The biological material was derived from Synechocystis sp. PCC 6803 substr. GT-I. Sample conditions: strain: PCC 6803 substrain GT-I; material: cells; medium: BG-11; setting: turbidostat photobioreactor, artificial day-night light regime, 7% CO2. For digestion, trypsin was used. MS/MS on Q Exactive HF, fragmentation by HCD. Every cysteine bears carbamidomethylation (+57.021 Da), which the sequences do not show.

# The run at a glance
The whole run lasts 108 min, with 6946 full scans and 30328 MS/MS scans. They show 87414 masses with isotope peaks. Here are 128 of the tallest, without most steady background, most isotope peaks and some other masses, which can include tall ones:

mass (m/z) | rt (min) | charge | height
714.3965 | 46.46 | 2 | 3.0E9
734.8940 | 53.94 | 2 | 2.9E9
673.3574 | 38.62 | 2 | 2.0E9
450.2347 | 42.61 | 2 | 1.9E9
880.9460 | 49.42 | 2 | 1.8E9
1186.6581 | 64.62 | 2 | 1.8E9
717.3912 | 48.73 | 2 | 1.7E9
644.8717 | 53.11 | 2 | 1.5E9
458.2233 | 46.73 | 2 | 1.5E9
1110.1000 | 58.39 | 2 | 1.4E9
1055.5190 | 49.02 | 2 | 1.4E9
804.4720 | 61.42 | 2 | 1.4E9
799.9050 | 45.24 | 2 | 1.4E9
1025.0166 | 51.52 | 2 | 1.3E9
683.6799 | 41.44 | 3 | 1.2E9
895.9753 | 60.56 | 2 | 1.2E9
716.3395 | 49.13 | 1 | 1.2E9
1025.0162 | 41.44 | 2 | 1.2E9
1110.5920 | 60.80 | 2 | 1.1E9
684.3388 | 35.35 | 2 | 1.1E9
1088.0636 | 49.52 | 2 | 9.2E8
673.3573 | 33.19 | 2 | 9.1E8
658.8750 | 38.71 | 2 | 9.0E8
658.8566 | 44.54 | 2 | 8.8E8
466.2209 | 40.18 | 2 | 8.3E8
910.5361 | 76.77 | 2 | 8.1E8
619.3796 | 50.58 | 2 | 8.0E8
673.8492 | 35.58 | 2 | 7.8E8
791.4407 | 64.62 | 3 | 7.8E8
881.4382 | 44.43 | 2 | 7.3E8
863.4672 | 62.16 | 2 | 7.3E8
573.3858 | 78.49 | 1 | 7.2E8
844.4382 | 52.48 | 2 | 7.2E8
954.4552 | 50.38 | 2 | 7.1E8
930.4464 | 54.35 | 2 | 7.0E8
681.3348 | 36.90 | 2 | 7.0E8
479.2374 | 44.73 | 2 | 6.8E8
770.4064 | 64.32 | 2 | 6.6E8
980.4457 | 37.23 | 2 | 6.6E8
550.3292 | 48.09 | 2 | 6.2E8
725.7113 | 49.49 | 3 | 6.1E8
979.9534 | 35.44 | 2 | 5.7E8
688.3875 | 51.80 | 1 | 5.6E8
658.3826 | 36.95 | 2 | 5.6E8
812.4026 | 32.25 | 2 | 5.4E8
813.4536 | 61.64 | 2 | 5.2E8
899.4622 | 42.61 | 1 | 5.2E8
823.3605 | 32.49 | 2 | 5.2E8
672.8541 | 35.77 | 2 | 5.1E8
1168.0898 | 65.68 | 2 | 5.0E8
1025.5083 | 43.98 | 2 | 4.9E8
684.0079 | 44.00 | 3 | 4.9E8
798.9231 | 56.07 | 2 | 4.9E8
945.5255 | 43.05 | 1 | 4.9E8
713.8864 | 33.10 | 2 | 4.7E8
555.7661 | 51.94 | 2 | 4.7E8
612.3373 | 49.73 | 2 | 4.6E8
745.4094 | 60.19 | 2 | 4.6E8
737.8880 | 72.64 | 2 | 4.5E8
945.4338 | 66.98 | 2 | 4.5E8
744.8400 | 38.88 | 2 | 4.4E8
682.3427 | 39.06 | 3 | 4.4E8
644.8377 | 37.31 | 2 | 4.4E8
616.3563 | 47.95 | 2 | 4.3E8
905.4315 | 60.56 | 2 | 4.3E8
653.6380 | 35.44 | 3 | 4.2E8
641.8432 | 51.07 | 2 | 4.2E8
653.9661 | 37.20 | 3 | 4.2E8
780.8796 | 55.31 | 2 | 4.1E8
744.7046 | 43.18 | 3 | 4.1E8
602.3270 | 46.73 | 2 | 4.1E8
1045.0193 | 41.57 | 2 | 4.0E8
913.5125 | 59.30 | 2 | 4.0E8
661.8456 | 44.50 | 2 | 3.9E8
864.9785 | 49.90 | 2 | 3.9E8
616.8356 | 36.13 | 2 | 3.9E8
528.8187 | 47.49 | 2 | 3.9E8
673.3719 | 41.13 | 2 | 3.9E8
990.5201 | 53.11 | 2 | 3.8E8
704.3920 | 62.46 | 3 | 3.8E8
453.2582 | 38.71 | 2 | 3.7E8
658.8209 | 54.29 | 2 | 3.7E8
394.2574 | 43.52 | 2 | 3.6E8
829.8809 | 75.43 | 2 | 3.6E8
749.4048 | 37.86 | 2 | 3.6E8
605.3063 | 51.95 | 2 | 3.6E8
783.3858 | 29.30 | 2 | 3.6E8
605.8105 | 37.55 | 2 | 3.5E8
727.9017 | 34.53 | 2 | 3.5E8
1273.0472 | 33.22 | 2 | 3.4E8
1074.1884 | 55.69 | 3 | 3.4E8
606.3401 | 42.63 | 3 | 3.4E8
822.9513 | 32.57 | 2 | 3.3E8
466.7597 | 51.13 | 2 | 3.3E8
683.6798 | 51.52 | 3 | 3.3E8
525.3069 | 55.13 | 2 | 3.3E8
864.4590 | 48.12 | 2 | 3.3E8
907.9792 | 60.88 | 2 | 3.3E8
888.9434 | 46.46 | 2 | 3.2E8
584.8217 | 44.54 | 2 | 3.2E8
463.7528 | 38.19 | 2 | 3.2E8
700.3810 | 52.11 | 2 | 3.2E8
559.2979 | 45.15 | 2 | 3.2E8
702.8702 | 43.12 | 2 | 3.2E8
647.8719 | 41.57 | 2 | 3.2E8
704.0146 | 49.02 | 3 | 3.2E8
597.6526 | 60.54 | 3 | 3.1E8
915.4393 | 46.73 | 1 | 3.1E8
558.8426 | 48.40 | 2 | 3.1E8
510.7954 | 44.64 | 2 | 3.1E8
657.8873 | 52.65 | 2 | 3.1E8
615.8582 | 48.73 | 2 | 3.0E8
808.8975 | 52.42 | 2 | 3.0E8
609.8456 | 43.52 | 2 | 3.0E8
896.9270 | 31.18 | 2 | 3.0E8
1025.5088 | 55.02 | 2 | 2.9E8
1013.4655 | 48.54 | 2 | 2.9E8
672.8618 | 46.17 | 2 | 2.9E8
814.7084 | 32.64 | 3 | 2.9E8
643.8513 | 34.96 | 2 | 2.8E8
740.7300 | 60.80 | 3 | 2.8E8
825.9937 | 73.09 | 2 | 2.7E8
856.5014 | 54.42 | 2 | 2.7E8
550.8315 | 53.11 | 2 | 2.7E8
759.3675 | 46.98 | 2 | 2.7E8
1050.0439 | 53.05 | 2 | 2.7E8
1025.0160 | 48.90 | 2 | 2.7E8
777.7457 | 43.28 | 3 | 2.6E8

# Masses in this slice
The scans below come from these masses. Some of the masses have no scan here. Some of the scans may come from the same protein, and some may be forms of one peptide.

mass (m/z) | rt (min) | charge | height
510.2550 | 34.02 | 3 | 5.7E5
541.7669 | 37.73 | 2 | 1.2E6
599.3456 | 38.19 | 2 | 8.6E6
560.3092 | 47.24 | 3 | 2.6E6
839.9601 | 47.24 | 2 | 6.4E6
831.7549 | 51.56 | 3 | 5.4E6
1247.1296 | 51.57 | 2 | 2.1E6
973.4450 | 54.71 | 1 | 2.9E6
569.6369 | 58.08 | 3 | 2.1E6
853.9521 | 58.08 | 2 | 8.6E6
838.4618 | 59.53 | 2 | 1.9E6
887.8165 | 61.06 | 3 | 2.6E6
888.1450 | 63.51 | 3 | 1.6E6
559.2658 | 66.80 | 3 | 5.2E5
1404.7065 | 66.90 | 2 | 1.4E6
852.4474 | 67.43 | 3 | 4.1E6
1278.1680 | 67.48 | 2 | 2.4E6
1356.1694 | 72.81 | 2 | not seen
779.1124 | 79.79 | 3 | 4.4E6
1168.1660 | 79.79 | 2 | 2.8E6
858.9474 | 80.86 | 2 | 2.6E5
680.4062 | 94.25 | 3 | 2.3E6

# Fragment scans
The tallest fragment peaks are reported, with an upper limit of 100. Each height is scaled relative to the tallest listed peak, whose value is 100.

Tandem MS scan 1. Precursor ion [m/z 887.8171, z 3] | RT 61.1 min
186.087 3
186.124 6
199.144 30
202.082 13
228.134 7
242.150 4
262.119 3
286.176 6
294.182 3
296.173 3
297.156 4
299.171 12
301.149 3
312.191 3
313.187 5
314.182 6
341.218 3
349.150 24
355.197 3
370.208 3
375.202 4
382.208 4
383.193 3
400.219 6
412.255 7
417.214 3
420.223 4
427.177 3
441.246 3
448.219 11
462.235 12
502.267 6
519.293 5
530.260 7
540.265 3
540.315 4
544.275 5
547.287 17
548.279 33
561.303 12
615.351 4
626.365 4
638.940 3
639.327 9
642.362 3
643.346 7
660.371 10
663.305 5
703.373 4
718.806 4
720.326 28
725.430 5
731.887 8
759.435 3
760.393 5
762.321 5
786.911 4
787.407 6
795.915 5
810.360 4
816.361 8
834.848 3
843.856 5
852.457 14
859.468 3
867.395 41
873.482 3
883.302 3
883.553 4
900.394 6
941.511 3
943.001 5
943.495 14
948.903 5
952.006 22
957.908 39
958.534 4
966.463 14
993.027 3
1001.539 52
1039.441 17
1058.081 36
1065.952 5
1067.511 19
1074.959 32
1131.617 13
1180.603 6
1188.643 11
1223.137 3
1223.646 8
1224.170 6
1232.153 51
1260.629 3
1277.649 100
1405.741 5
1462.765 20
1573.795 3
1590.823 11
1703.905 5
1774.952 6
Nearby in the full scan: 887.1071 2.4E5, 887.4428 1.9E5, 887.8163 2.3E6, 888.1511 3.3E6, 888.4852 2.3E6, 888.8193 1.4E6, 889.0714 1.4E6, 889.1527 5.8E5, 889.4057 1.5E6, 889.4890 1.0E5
Possible peptides:
#1 VVSNFIVQALQGKPLTVFGDGSQTR - near certain, 99%
Source protein: UDP-glucuronate decarboxylase (rfbB, P74036)
Ions assigned: int. QG 186.09, int. GK 186.12, b2 199.14, int. SN 202.08, int. VQ 228.13, int. LQ 242.15, int. NF 262.12, b3 286.18, int. PLT-H2O 294.18, int. VQA 299.17, int. VSN 301.15, int. PLT 312.19, int. QAL 313.19, int. QGK 314.18, int. IVQ 341.22, int. SNF 349.15, int. ALQG 370.21, int. NFI 375.20, b4-H2O 382.21, b4-NH3 383.19, b4 400.22, int. IVQA 412.26, int. QALQ 441.25, int. VSNF 448.22, int. SNFI 462.24, a5 519.29, b5-NH3 530.26, b5 547.29, y5 548.28, int. PLTVFG 615.35, y12^2 639.33, b6-H2O 642.36, b6-NH3 643.35, b6 660.37, y6 663.31, y13^2 703.37, y7 720.33, y14^2 731.89, b7 759.44, y15-H2O^2 786.91, y15-NH3^2 787.41, y15^2 795.92, y16^2 852.46, y8 867.40, b9-NH3 941.51, y18-H2O^2 943.00, y18-NH3^2 943.50, y18^2 952.01, b9 958.53, y9 966.46, y19-NH3^2 993.03, y19^2 1001.54, y20^2 1058.08, y10 1067.51, y21^2 1131.62, y11 1180.60, y22^2 1188.64, y23-H2O^2 1223.14, y23-NH3^2 1223.65, y23^2 1232.15, y12-NH3 1260.63, y12 1277.65, y13 1405.74, y14 1462.77, y15-NH3 1573.80, y15 1590.82, y16 1703.91, y17 1774.95

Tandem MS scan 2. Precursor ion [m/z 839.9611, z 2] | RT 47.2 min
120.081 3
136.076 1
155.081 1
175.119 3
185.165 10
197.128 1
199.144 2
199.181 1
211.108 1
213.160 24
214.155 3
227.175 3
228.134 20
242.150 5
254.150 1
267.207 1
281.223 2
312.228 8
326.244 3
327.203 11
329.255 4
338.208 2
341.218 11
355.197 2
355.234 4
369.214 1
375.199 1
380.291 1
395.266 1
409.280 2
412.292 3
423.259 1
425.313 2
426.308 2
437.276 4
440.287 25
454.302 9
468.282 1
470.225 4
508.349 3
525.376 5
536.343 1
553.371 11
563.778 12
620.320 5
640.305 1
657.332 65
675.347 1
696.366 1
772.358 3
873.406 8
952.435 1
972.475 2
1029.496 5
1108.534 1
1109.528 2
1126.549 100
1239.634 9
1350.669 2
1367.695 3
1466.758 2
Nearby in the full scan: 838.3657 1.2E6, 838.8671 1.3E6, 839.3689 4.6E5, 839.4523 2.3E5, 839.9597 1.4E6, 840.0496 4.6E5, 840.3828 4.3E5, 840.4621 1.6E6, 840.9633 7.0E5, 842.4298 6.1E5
Possible peptides:
#1 IVVQLPGVTDPGQAER - near certain, 99%
Source protein: Protein translocase subunit SecD (secD, Q55610)
Ions assigned: int. PG 155.08, y1 175.12, a2 185.17, int. VV 199.14, b2 213.16, int. QL-CO 214.16, int. VQ 228.13, int. QL 242.15, int. PGV 254.15, b3 312.23, int. VVQ 327.20, int. VQL 341.22, int. PGVT 355.20, y3 375.20, a4 412.29, b4-NH3 423.26, b4 440.29, int. PGVTD 470.23, a5 525.38, b5-NH3 536.34, b5 553.37, y11^2 563.78, y12^2 620.32, y6-NH3 640.31, y6 657.33, y13-H2O^2 675.35, y7 772.36, y8 873.41, y9 972.48, y10 1029.50, y11-H2O 1108.53, y11-NH3 1109.53, y11 1126.55, y12 1239.63, y13-NH3 1350.67, y13 1367.70, y14 1466.76

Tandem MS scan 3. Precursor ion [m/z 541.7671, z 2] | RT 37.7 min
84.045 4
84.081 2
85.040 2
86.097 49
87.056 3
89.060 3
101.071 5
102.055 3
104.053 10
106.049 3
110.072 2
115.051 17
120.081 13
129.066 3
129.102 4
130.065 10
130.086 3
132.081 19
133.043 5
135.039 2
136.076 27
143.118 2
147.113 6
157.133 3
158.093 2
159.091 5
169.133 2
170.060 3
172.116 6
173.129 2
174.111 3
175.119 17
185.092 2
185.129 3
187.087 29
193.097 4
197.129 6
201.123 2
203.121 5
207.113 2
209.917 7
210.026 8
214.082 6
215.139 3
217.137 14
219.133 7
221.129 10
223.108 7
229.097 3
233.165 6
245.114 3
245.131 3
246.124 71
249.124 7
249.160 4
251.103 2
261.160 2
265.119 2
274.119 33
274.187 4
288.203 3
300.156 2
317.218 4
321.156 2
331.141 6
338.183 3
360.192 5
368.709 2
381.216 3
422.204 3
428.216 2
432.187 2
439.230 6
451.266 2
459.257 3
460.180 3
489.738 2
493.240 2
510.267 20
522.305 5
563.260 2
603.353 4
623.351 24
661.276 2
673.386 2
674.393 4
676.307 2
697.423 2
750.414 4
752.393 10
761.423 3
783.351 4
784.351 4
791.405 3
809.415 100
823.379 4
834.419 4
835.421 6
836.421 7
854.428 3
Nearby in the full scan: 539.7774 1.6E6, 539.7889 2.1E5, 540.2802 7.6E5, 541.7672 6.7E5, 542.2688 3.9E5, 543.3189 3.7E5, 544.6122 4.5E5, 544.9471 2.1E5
Possible peptides:
#1 SWGEIATYR - near certain, 99%
Source protein: Slr1243 protein (slr1243, P73770)
Ions assigned: imm E-H2O 84.05, imm L/I 86.10, imm E 102.06, imm Y 136.08, int. IA-CO 157.13, y1-NH3 158.09, imm W 159.09, y1 175.12, int. IA 185.13, a2 246.12, int. TY 265.12, b2 274.12, int. GEI 300.16, y2-NH3 321.16, b3 331.14, y2 338.18, y3-NH3 422.20, a4 432.19, y3 439.23, b4 460.18, y8-NH3^2 489.74, y4-NH3 493.24, y4 510.27, y5 623.35, y6 752.39, y7-H2O 791.41, y7 809.42

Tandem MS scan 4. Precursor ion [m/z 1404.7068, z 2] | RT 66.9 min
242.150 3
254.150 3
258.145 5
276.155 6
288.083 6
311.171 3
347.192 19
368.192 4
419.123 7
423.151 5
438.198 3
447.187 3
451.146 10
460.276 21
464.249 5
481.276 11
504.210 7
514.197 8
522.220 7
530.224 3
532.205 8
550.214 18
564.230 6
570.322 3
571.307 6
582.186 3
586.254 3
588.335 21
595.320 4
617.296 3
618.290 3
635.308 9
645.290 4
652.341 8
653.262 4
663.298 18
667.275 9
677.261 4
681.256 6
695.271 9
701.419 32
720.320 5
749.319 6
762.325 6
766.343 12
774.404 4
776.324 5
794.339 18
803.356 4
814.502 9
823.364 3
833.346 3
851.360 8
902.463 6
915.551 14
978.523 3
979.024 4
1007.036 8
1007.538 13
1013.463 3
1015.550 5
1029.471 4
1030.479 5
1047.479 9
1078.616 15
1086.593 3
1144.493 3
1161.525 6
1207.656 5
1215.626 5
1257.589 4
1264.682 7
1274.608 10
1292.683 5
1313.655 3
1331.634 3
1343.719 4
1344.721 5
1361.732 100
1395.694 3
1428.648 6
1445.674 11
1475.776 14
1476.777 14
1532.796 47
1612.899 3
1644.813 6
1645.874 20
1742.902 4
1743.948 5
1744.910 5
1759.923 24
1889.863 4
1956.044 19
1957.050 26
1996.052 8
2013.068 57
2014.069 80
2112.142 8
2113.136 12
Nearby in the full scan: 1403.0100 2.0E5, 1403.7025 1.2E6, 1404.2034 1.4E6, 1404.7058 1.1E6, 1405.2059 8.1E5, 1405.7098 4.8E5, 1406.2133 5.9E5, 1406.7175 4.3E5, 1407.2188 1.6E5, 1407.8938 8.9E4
Possible peptides:
#1 LMN[+0.9840]GDYVGPVNLGNPGEYTILQLAEK selected as M+2 - very likely, 90%
Source protein: UDP-glucuronate decarboxylase (rfbB, P74036)
Ions assigned: int. LQ 242.15, int. VGP 254.15, y2-H2O 258.15, y2 276.16, int. N[+0.9840]GD 288.08, int. PVN 311.17, y3 347.19, int. GPVN 368.19, int. MN[+0.9840]GD 419.12, int. PGEY 447.19, int. N[+0.9840]GDY 451.15, y4 460.28, int. PVNLG 481.28, a5 504.21, b5-H2O 514.20, b5 532.21, y5-H2O 570.32, y5-NH3 571.31, y5 588.34, int. PVNLGN 595.32, a6 667.28, b6-H2O 677.26, b6 695.27, y6 701.42, a7 766.34, b7-H2O 776.32, b7 794.34, y7 814.50, a8 823.36, b8-H2O 833.35, b8 851.36, y8 915.55, y18^2 978.52, y18^2 13C 979.02, y19^2 1007.04, y19^2 13C 1007.54, b10-H2O 1029.47, b10-H2O 13C 1030.48, b10 1047.48, y9 1078.62, b11-NH3 1144.49, b11 1161.53, y10 1207.66, b12-NH3 1257.59, y11 1264.68, b12 1274.61, b13 1331.63, y12-H2O 1343.72, y12-H2O 13C 1344.72, y12 1361.73, b14-NH3 1428.65, b14 1445.67, y13 1475.78, y13 13C 1476.78, y14 1532.80, y15 1645.87, y16-NH3 1742.90, y16 1759.92, y18 1956.04, y18 13C 1957.05, y19-NH3 1996.05, y19 2013.07, y19 13C 2014.07, y20 2112.14, y20 13C 2113.14

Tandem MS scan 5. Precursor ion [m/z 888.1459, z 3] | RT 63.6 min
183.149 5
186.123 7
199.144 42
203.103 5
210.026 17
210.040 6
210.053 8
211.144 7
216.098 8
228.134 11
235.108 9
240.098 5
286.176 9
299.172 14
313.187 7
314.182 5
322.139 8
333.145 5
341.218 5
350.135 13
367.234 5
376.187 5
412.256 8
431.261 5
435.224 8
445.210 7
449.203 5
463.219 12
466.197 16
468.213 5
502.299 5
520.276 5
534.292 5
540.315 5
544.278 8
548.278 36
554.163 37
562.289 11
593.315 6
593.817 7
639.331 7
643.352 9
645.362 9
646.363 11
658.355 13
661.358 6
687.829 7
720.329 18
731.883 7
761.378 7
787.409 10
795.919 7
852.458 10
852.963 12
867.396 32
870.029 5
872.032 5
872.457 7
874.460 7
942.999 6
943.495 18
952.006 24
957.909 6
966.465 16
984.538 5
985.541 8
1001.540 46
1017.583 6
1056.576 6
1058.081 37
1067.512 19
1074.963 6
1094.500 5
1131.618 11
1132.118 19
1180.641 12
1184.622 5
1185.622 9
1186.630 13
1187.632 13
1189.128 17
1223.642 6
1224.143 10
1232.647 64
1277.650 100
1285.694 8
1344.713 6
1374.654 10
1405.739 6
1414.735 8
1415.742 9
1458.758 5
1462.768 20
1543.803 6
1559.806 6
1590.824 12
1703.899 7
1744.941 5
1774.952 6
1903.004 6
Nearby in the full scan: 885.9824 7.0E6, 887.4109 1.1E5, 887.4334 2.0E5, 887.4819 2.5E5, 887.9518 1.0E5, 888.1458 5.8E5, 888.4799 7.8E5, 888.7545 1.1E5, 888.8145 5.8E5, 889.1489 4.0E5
Compared with scan 1, the neutral mass is about 0.99 Da heavier. Shared peaks include that scan's y15, y15^2, y16, y16^2, y17, y18^2, y19^2 and y21^2. Shifted by that mass, divided by the ion's charge: scan 1's b6 to 661.36, y22^2 to 1189.13, y23^2 to 1232.65.
Possible peptides:
#1 VVSN[+0.9840]FIVQALQGKPLTVFGDGSQTR - near certain, 98%
Source protein: UDP-glucuronate decarboxylase (rfbB, P74036)
Ions assigned: int. PL-CO 183.15, int. GK 186.12, b2 199.14, int. PL 211.14, int. SQ 216.10, int. VQ 228.13, b3 286.18, int. VQA 299.17, int. QAL 313.19, int. QGK 314.18, int. IVQ 341.22, int. SN[+0.9840]F 350.14, int. N[+0.9840]FI 376.19, int. IVQA 412.26, int. VSN[+0.9840]F 449.20, int. SN[+0.9840]FI 463.22, y12^2 639.33, b6 661.36, y7 720.33, y14^2 731.88, y15-NH3^2 787.41, y15^2 795.92, y16^2 852.46, y16^2 13C 852.96, y8 867.40, y18-H2O^2 943.00, y18-NH3^2 943.50, y18^2 952.01, y9 966.47, y19^2 1001.54, b20^2 1058.08, y10 1067.51, y21^2 1131.62, y21^2 13C 1132.12, b23-NH3^2 1185.62, y22^2 1189.13, y23-H2O^2 1223.64, y23-NH3^2 1224.14, y23^2 1232.65, y12 1277.65, y13 1405.74, y14 1462.77, y15 1590.82, y16 1703.90, y17 1774.95, y18 1903.00

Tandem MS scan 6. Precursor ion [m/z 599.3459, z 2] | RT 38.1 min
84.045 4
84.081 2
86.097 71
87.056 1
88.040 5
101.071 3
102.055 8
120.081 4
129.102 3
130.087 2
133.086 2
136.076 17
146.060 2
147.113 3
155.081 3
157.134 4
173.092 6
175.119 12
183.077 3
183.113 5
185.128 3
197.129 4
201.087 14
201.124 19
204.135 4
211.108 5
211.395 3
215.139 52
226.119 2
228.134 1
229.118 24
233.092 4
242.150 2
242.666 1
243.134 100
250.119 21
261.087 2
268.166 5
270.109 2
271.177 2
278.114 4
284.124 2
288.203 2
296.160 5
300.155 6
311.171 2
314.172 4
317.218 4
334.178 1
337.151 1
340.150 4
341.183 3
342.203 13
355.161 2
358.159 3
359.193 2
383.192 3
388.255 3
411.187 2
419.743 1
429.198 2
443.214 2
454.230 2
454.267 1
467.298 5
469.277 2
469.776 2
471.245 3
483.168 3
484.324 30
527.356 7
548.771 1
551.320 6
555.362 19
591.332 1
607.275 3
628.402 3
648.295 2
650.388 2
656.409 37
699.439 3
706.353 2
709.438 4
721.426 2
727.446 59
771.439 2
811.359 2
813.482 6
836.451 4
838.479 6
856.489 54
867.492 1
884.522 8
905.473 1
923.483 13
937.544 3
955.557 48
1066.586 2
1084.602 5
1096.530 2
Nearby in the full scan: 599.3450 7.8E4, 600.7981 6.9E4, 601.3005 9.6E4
Possible peptides:
#1 IEVEATAPVIR - near certain, 99%
Source protein: Slr0740 protein (slr0740, P72684)
Ions assigned: imm E-H2O 84.05, imm L/I 86.10, imm E 102.06, int. AT-H2O 155.08, int. AT 173.09, y1 175.12, int. EA-H2O 183.08, int. PV 197.13, int. EA 201.09, int. EV-CO 201.12, int. EV-H2O 211.11, a2 215.14, int. EV 229.12, b2 243.13, int. APV 268.17, y2-NH3 271.18, y2 288.20, int. VEA 300.16, int. EVE-H2O 340.15, int. ATAP 341.18, b3 342.20, int. EVE 358.16, y8-H2O^2 419.74, int. EVEA 429.20, y4-NH3 467.30, y9-H2O^2 469.28, y9-H2O^2 13C 469.78, b4 471.25, y4 484.32, y5 555.36, y6 656.41, y7-H2O 709.44, y7 727.45, y8-H2O 838.48, y8 856.49, y9-H2O 937.54, y9 955.56, y10-H2O 1066.59, y10 1084.60

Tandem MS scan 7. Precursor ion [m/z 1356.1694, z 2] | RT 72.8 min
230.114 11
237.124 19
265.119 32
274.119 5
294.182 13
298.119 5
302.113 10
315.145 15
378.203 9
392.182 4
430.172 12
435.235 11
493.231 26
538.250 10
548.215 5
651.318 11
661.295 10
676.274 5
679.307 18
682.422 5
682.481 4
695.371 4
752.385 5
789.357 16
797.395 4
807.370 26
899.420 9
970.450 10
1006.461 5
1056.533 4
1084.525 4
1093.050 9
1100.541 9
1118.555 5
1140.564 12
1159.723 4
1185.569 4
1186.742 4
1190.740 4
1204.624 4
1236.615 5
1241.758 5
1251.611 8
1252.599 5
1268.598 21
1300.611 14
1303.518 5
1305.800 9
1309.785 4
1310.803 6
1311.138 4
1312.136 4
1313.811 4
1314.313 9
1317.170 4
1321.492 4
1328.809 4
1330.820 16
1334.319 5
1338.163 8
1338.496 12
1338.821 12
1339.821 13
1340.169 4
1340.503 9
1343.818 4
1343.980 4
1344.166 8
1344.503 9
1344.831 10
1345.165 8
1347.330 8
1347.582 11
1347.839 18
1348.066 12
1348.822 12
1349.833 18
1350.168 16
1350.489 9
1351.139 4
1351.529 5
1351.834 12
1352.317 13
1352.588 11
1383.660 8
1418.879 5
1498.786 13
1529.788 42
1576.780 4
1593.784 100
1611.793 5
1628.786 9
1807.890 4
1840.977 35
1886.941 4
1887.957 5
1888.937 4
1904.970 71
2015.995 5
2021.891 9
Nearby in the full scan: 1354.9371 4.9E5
Possible peptides:
#1 TYLDWQPTIPLDQGLAM[+15.9949]TIEDFK - near certain, 99%
Source protein: UDP-glucuronate decarboxylase (rfbB, P74036)
Ions assigned: a2 237.12, b2 265.12, int. DW-CO 274.12, y2 294.18, int. DW 302.11, int. WQ 315.15, b3 378.20, y3-NH3 392.18, int. DWQ 430.17, b4 493.23, y4 538.25, a5 651.32, b5-H2O 661.30, b5 679.31, y6 752.39, b6-H2O 789.36, y14^2 797.40, b6 807.37, y7 899.42, y8 970.45, b9-H2O 1100.54, b9 1118.56, y10 1140.56, y11-CH4SO 1204.62, y12 1383.66, y14-CH4SO 1529.79, y14 1593.78, b14 1628.79, y17-CH4SO 1840.98, y17-H2O 1886.94, y17-NH3 1887.96, y17 1904.97, y18-NH3 2016.00

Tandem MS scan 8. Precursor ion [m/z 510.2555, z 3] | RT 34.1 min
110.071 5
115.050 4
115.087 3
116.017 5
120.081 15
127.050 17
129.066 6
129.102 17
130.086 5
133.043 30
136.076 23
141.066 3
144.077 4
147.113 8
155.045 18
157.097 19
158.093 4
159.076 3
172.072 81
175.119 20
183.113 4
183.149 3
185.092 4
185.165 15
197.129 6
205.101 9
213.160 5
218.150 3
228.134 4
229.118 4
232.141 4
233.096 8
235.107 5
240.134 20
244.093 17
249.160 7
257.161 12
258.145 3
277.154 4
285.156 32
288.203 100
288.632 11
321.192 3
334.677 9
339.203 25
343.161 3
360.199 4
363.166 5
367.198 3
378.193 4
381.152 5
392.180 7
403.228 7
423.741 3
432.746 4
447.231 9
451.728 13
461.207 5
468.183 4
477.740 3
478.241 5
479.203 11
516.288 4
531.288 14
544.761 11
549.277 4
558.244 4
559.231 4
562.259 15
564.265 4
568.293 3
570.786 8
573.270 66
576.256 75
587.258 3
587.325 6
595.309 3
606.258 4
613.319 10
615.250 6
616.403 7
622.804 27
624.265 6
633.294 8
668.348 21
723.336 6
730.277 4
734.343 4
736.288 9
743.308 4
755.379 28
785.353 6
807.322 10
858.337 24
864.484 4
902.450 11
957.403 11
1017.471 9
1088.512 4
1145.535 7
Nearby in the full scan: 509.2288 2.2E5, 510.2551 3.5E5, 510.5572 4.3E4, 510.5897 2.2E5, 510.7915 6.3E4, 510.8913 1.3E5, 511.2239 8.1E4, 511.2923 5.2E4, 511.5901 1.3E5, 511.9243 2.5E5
Possible peptides:
#1 GNLVGADFSHQDLR - near certain, 99%
Source protein: Sll0274 protein (sll0274, P74392)
Ions assigned: imm H 110.07, imm F 120.08, int. GA 129.07, int. VG-CO 129.10, a2 144.08, b2-NH3 155.05, int. VG 157.10, y1-NH3 158.09, b2 172.07, y1 175.12, int. LV-CO 185.17, int. LV 213.16, int. NL 228.13, int. DL 229.12, int. FS 235.11, int. QD 244.09, a3 257.16, b3 285.16, y2 288.20, y5^2 334.68, int. VGAD 343.16, b4-NH3 367.20, y6^2 378.19, int. HQD 381.15, y3 403.23, y7^2 451.73, int. SHQD 468.18, y4 531.29, y9^2 544.76, y10-H2O^2 564.27, y10^2 573.27, y11^2 622.80, y5 668.35, y6 755.38, y7 902.45, y8 1017.47, y9 1088.51, y10 1145.54

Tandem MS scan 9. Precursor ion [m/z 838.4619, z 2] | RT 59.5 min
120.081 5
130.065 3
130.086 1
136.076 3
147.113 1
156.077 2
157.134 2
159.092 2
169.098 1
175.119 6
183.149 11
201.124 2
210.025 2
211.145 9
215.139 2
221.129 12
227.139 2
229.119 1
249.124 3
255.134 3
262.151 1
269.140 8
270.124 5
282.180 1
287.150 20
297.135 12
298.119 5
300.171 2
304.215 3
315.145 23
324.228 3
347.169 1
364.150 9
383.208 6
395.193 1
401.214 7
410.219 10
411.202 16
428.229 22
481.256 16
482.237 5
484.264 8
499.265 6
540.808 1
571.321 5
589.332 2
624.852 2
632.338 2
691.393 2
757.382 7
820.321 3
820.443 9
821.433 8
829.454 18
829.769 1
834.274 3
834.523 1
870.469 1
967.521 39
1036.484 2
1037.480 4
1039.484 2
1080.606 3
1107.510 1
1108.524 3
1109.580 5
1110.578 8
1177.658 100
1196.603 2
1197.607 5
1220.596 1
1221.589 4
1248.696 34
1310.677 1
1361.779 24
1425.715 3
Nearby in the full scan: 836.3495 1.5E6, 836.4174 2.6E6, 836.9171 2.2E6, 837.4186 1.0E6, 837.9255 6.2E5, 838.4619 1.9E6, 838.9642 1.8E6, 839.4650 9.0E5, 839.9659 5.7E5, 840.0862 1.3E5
Possible peptides:
#1 QWLAPLPLGEGLPER - near certain, 99%
Source protein: Slr0740 protein (slr0740, P72684)
Ions assigned: imm W 159.09, int. AP 169.10, y1 175.12, int. PL-CO 183.15, int. PL 211.15, int. LAP 282.18, a2 287.15, b2-H2O 297.14, b2-NH3 298.12, int. WL 300.17, b2 315.15, int. LPL 324.23, y3-H2O 383.21, y3 401.21, b3-H2O 410.22, b3-NH3 411.20, b3 428.23, b4-H2O 481.26, b4-NH3 482.24, y9^2 484.26, b4 499.27, y10^2 540.81, y5 571.32, y11^2 589.33, y12^2 624.85, b6-H2O 691.39, y7 757.38, parent-H2O^2 829.45, y8 870.47, y9 967.52, y10 1080.61, y11 1177.66, y12 1248.70, y13 1361.78

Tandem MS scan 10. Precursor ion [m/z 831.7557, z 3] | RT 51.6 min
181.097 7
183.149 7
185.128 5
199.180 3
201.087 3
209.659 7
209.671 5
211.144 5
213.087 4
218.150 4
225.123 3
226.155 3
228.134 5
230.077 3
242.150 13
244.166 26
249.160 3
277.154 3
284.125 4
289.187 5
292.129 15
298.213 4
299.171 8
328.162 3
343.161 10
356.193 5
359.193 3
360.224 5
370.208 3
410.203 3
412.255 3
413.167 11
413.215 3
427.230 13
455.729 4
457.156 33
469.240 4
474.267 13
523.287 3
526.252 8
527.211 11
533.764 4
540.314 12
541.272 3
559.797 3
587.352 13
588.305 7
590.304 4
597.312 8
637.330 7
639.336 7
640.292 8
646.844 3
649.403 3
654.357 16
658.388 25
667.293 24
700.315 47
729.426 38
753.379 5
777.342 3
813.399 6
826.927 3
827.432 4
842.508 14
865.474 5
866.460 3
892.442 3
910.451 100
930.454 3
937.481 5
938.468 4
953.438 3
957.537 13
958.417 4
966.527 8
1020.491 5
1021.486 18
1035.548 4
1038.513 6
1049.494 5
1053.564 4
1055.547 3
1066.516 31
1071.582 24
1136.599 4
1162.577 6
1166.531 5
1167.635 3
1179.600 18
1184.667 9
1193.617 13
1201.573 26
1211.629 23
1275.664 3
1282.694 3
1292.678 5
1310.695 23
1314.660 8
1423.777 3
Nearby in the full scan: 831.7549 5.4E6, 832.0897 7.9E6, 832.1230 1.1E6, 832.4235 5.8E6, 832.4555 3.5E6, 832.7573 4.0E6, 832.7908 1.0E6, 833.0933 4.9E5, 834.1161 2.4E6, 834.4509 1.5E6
Possible peptides:
#1 IQNAINPDAELIYQPLPEDDPK - near certain, 99%
Source protein: UDP-glucuronate decarboxylase (rfbB, P74036)
Ions assigned: int. PL-CO 183.15, int. AI 185.13, int. AE 201.09, int. PL 211.14, int. PD 213.09, b2-NH3 225.12, y2-H2O 226.16, int. IN 228.13, b2 242.15, y2 244.17, int. IY-CO 249.16, int. IY 277.15, int. PDA 284.13, int. YQ 292.13, int. NAI 299.17, b3 356.19, y3 359.19, b4-NH3 410.20, int. PDAE 413.17, int. NAIN 413.22, b4 427.23, y8^2 455.73, int. PEDD 457.16, b5-NH3 523.29, int. PDAEL 526.25, b5 540.31, b6-NH3 637.33, int. PDAELI 639.34, b6 654.36, int. PLPEDD 667.29, y6 700.32, y7 813.40, y8-H2O 892.44, y8 910.45, b9 937.48, y9-H2O 1020.49, y9-NH3 1021.49, y9 1038.51, b10-NH3 1049.49, b10 1066.52, b11-NH3 1162.58, b11 1179.60, y10 1201.57, b12-NH3 1275.66, b12 1292.68, y11 1314.66

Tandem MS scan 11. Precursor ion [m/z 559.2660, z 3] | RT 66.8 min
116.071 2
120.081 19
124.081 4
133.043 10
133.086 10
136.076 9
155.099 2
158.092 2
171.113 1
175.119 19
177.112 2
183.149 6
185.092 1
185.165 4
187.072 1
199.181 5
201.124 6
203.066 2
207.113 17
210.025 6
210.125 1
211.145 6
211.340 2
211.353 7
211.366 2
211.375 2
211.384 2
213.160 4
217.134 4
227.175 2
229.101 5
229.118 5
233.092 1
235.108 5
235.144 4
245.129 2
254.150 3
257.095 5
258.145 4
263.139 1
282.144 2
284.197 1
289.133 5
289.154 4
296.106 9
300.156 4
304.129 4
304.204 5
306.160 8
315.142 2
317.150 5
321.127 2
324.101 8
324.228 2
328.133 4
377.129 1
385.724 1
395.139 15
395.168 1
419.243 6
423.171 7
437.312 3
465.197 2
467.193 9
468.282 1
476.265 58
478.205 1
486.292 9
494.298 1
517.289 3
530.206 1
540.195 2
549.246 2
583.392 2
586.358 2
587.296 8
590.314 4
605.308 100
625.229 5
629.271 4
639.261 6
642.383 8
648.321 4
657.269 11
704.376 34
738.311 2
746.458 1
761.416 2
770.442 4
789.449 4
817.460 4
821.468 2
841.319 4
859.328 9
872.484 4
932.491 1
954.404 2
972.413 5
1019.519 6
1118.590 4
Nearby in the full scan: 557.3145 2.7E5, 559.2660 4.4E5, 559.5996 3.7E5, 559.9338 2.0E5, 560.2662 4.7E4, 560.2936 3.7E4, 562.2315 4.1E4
Possible peptides:
#1 SFCYVSDLVEGLMR - near certain, 99%
Source protein: UDP-glucuronate decarboxylase (rfbB, P74036)
Ions assigned: imm F 120.08, imm C(cam) 133.04, imm Y 136.08, y1-NH3 158.09, int. GL 171.11, y1 175.12, int. LV-CO 185.17, int. EG 187.07, int. DL-CO 201.12, int. SD 203.07, a2 207.11, y3^2 210.13, int. LV 213.16, int. DL 229.12, b2 235.11, int. YV-CO 235.14, int. YV 263.14, int. EGL-H2O 282.14, y2-NH3 289.13, int. CY-CO 296.11, int. EGL 300.16, y2 306.16, int. CY 324.10, b3-H2O 377.13, b3 395.14, y3 419.24, int. CYV 423.17, int. YVSD 465.20, y4 476.27, b4-H2O 540.20, y5-H2O 587.30, y5 605.31, a5 629.27, b5-H2O 639.26, b5 657.27, y6 704.38, y7 817.46, b7-H2O 841.32, b7 859.33, y8 932.49, b8-H2O 954.40, b8 972.41, y9 1019.52, y10 1118.59

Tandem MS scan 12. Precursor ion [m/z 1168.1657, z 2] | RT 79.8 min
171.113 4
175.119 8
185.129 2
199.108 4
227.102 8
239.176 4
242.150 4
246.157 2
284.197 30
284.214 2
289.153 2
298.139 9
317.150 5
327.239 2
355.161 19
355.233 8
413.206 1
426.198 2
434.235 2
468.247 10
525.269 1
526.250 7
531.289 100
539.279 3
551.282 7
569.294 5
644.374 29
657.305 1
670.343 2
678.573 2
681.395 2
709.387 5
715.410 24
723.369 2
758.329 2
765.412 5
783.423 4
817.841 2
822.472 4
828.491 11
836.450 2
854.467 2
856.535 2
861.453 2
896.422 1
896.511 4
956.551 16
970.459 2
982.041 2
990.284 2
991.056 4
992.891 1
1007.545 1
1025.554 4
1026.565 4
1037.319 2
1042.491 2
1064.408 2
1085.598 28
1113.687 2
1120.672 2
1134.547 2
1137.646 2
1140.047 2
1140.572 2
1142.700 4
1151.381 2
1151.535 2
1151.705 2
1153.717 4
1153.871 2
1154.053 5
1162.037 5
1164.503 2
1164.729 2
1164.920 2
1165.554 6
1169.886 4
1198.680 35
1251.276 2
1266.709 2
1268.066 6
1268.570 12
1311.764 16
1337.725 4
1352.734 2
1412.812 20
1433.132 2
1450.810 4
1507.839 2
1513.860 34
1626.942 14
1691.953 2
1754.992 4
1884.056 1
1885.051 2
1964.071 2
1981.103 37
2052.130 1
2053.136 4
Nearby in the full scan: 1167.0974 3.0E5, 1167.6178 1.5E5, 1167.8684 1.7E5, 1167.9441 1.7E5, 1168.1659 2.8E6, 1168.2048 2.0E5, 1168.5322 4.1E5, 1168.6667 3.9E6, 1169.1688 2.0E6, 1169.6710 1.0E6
Possible peptides:
#1 GLIAPEQLTTLLEQLALPSTAR - near certain, 99%
Source protein: Ribosomal RNA small subunit methyltransferase A (rsmA, P72666)
Ions assigned: b2 171.11, y1 175.12, int. IA 185.13, int. PE-CO 199.11, int. PE 227.10, int. QL 242.15, y2 246.16, b3 284.20, int. APE 298.14, a4 327.24, int. PEQ 355.16, b4 355.23, int. APEQ 426.20, y4 434.24, int. PEQL 468.25, y5 531.29, int. PEQLT 569.29, y6 644.37, int. PEQLTT 670.34, a7 681.40, b7 709.39, y7 715.41, b8 822.47, y8 828.49, y9 956.55, y18-H2O^2 982.04, y18^2 991.06, b10-NH3 1007.55, y19^2 1026.57, y10 1085.60, b11 1137.65, y11 1198.68, y12 1311.76, y13 1412.81, b14 1507.84, y14 1513.86, y15 1626.94, b16 1691.95, y16 1754.99, y17 1884.06, b18-NH3 1885.05, y18-NH3 1964.07, y18 1981.10, y19 2052.13

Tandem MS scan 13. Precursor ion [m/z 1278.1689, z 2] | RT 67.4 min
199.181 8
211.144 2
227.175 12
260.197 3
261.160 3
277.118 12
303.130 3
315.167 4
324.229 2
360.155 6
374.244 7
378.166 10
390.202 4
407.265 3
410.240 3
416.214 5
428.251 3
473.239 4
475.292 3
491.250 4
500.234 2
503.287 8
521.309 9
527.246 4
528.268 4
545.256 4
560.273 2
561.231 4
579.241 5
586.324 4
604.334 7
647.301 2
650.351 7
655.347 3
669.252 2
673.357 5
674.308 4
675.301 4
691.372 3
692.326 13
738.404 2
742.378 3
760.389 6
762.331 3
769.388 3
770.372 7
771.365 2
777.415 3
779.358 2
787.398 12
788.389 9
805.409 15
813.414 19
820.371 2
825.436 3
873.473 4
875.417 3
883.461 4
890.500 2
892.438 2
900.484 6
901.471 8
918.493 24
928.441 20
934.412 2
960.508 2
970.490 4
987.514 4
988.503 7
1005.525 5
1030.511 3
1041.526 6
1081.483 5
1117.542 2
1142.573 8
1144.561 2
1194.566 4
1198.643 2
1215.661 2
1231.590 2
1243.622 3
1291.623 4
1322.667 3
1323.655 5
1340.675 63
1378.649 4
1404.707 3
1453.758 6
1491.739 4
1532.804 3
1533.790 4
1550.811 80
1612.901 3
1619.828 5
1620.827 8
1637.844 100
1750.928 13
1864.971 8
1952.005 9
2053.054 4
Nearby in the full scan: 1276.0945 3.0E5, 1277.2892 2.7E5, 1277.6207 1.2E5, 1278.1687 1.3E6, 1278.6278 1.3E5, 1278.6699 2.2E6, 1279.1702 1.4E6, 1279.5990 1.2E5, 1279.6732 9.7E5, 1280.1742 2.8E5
Possible peptides:
#1 LIFETSNISPLPTTIDYENFIK - near certain, 99%
Source protein: Slr1658 protein (slr1658, P74659)
Ions assigned: a2 199.18, int. PL 211.14, b2 227.18, y2 260.20, int. IF 261.16, int. FE 277.12, int. TSN 303.13, int. SNI 315.17, int. FET-H2O 360.16, b3 374.24, int. FET 378.17, int. IFE 390.20, y3 407.27, int. TSNI 416.21, a4 475.29, int. IFET 491.25, b4 503.29, y4 521.31, int. PTTID 528.27, b5-H2O 586.32, b5 604.33, y5 650.35, b6-H2O 673.36, b6 691.37, a7 777.42, b7-H2O 787.40, b7-NH3 788.39, b7 805.41, y6 813.41, a8 890.50, b8-H2O 900.48, b8-NH3 901.47, b8 918.49, y7 928.44, b9-H2O 987.51, b9-NH3 988.50, b9 1005.53, y8 1041.53, y9 1142.57, b11-NH3 1198.64, b11 1215.66, y10 1243.62, y11-H2O 1322.67, y11-NH3 1323.66, y11 1340.68, y12 1453.76, y13-H2O 1532.80, y13-NH3 1533.79, y13 1550.81, y14-H2O 1619.83, y14-NH3 1620.83, y14 1637.84, y15 1750.93, y16 1864.97, y17 1952.01, y18 2053.05

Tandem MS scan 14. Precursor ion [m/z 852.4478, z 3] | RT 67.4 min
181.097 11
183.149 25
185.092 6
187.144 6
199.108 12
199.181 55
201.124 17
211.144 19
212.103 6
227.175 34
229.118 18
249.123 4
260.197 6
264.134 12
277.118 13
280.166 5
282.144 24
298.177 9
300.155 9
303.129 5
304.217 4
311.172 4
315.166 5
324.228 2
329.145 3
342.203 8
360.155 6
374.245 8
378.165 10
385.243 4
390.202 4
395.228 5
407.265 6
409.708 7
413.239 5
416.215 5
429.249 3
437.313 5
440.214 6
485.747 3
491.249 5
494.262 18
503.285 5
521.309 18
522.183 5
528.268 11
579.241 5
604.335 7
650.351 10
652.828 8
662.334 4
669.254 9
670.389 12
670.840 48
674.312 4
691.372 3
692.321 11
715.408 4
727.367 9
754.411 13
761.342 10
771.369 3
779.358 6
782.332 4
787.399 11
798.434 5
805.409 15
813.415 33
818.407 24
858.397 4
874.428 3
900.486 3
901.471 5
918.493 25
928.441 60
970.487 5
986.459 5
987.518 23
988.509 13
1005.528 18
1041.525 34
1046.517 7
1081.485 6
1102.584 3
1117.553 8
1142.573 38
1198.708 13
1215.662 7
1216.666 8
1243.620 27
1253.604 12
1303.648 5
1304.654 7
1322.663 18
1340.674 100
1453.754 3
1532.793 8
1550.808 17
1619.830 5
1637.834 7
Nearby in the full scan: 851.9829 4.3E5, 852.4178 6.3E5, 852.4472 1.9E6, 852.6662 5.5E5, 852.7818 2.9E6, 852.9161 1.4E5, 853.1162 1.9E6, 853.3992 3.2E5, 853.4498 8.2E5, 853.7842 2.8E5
Same neutral mass as scan 13, in a different charge state and at about the same time. Shared peaks include scan 13's y7, y8, y9, y10, y11, y12, y13 and y14.
Possible peptides:
#1 LIFETSNISPLPTTIDYENFIK - near certain, 99%
Source protein: Slr1658 protein (slr1658, P74659)
Ions assigned: int. PT-H2O 181.10, int. PL-CO 183.15, int. SP 185.09, int. PT 199.11, a2 199.18, int. IS 201.12, int. PL 211.14, b2 227.18, int. ID 229.12, int. FE-CO 249.12, y2 260.20, int. FE 277.12, int. ISP-H2O 280.17, int. PTT-H2O 282.14, int. ISP 298.18, int. PTT 300.16, int. TSN 303.13, int. SNI 315.17, int. FET-H2O 360.16, b3 374.25, int. FET 378.17, int. IFE 390.20, int. SPLP 395.23, y3 407.27, int. LPTT 413.24, int. TSNI 416.22, int. IFET 491.25, b4 503.29, y4 521.31, int. DYEN 522.18, int. PTTID 528.27, b5 604.34, y5 650.35, y11^2 670.84, b6 691.37, b7-H2O 787.40, b7 805.41, y6 813.42, b8-H2O 900.49, b8-NH3 901.47, b8 918.49, y7 928.44, b9-H2O 987.52, b9 1005.53, y8 1041.53, b10 1102.58, y9 1142.57, b11 1215.66, b11 13C 1216.67, y10 1243.62, y11-H2O 1322.66, y11 1340.67, y12 1453.75, y13-H2O 1532.79, y13 1550.81, y14-H2O 1619.83, y14 1637.83

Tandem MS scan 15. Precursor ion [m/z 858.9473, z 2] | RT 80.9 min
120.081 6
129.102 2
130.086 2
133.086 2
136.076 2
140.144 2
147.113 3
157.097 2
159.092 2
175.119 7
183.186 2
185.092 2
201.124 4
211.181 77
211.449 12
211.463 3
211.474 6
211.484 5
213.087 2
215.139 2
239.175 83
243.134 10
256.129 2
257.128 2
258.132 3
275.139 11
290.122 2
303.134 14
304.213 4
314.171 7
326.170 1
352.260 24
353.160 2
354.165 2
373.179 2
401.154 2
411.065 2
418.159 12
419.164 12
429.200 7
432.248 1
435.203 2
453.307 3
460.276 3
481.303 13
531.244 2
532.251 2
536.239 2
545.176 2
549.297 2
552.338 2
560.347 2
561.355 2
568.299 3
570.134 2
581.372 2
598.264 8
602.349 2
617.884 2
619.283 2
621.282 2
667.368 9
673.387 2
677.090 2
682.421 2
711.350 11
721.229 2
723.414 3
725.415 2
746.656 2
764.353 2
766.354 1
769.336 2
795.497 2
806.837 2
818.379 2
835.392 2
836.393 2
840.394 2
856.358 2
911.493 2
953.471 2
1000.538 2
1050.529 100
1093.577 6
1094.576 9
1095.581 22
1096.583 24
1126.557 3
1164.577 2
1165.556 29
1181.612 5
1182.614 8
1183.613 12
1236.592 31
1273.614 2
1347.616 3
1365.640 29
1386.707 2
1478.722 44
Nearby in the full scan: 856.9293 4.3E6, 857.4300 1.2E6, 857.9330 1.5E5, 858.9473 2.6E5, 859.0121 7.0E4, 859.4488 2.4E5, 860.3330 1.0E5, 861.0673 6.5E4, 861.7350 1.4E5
Possible peptides:
#1 [+26.0157]-VLLEADPLELYMER - very likely, 85%
#2 another sequence or form - long shot, 15%
Source protein: Slr1658 protein (slr1658, P74659)
Ions assigned: imm Y 136.08, y1 175.12, int. DP-CO 185.09, a2 211.18, int. DP 213.09, int. LE-CO 215.14, b2 239.18, int. LE 243.13, int. LEA 314.17, int. DPL 326.17, b3 352.26, int. LEAD 429.20, y3 435.20, a4 453.31, b4 481.30, b5 552.34, y4 598.26, b6 667.37, y5 711.35, y6 840.39, y7 953.47, y8 1050.53, y9 1165.56, y10 1236.59, y11-H2O 1347.62, y11 1365.64, y12 1478.72

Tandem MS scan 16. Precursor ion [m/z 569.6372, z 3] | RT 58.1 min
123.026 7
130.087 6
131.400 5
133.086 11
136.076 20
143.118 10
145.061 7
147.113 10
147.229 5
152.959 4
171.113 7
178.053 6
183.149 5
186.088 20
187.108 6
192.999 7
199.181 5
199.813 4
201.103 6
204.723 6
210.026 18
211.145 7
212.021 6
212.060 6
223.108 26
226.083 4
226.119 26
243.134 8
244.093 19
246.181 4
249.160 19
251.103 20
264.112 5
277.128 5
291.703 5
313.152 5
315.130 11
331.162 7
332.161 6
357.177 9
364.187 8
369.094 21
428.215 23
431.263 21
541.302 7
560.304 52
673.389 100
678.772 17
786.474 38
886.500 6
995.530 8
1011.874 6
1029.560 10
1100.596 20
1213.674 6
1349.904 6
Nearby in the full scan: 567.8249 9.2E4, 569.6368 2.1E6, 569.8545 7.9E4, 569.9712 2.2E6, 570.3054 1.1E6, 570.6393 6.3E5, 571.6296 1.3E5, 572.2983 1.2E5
Possible peptides:
#1 GSVSYIANELLENAVK - near certain, 99%
Source protein: Slr1658 protein (slr1658, P74659)
Ions assigned: y1-NH3 130.09, imm Y 136.08, int. AV-CO 143.12, b2 145.06, y1 147.11, int. AV 171.11, int. AN 186.09, int. SV 187.11, int. SY-CO 223.11, int. NE-H2O 226.08, b3-H2O 226.12, int. EL 243.13, int. NE 244.09, y2 246.18, int. SY 251.10, b4-H2O 313.15, int. ANE 315.13, b4 331.16, int. NEL 357.18, int. SYI 364.19, int. IANE 428.22, y4 431.26, y5 560.30, y6 673.39, y7 786.47, y9 1029.56, y10 1100.60, y11 1213.67

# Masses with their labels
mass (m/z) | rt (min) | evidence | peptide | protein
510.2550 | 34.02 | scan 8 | GNLVGADFSHQDLR | Sll0274 protein (P74392)
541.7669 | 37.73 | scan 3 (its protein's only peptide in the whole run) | SWGEIATYR | Slr1243 protein (P73770) (rests on one peptide)
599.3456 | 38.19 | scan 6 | IEVEATAPVIR | Slr0740 protein (P72684)
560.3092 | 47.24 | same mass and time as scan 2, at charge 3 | IVVQLPGVTDPGQAER | secD
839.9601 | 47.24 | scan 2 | IVVQLPGVTDPGQAER | secD
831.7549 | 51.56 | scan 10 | IQNAINPDAELIYQPLPEDDPK | rfbB
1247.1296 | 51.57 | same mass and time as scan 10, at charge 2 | IQNAINPDAELIYQPLPEDDPK | rfbB
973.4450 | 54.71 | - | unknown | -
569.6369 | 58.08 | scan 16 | GSVSYIANELLENAVK | Slr1658 protein (P74659)
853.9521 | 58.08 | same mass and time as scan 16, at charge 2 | GSVSYIANELLENAVK | Slr1658 protein (P74659)
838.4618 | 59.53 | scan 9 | QWLAPLPLGEGLPER | Slr0740 protein (P72684)
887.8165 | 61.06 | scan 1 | VVSNFIVQALQGKPLTVFGDGSQTR | rfbB
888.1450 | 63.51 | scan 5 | VVSN[+0.9840]FIVQALQGKPLTVFGDGSQTR | rfbB
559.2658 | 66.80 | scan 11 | SFCYVSDLVEGLMR | rfbB
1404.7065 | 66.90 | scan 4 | LMN[+0.9840]GDYVGPVNLGNPGEYTILQLAEK selected as M+2 | rfbB
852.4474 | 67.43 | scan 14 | LIFETSNISPLPTTIDYENFIK | Slr1658 protein (P74659)
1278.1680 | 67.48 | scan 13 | LIFETSNISPLPTTIDYENFIK | Slr1658 protein (P74659)
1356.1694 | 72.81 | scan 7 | TYLDWQPTIPLDQGLAM[+15.9949]TIEDFK | rfbB
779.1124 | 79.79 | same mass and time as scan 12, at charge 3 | GLIAPEQLTTLLEQLALPSTAR | rsmA
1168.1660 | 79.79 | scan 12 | GLIAPEQLTTLLEQLALPSTAR | rsmA
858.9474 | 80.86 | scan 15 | [+26.0157]-VLLEADPLELYMER | Slr1658 protein (P74659)
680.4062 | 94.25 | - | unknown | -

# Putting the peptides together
- Scans 1, 4, 5, 7, 10 and 11: 5 peptides of UDP-glucuronate decarboxylase (rfbB, P74036). These scans cover residues 204-290 and 301-323 of its 328 residues.
- Scans 6 and 9: 2 peptides of Slr0740 protein (slr0740, P72684). These scans cover residues 12-22 and 33-47 of its 131 residues.
- Scans 13, 14, 15 and 16: 3 peptides of Slr1658 protein (slr1658, P74659). These scans cover residues 75-90 and 111-146 of its 199 residues.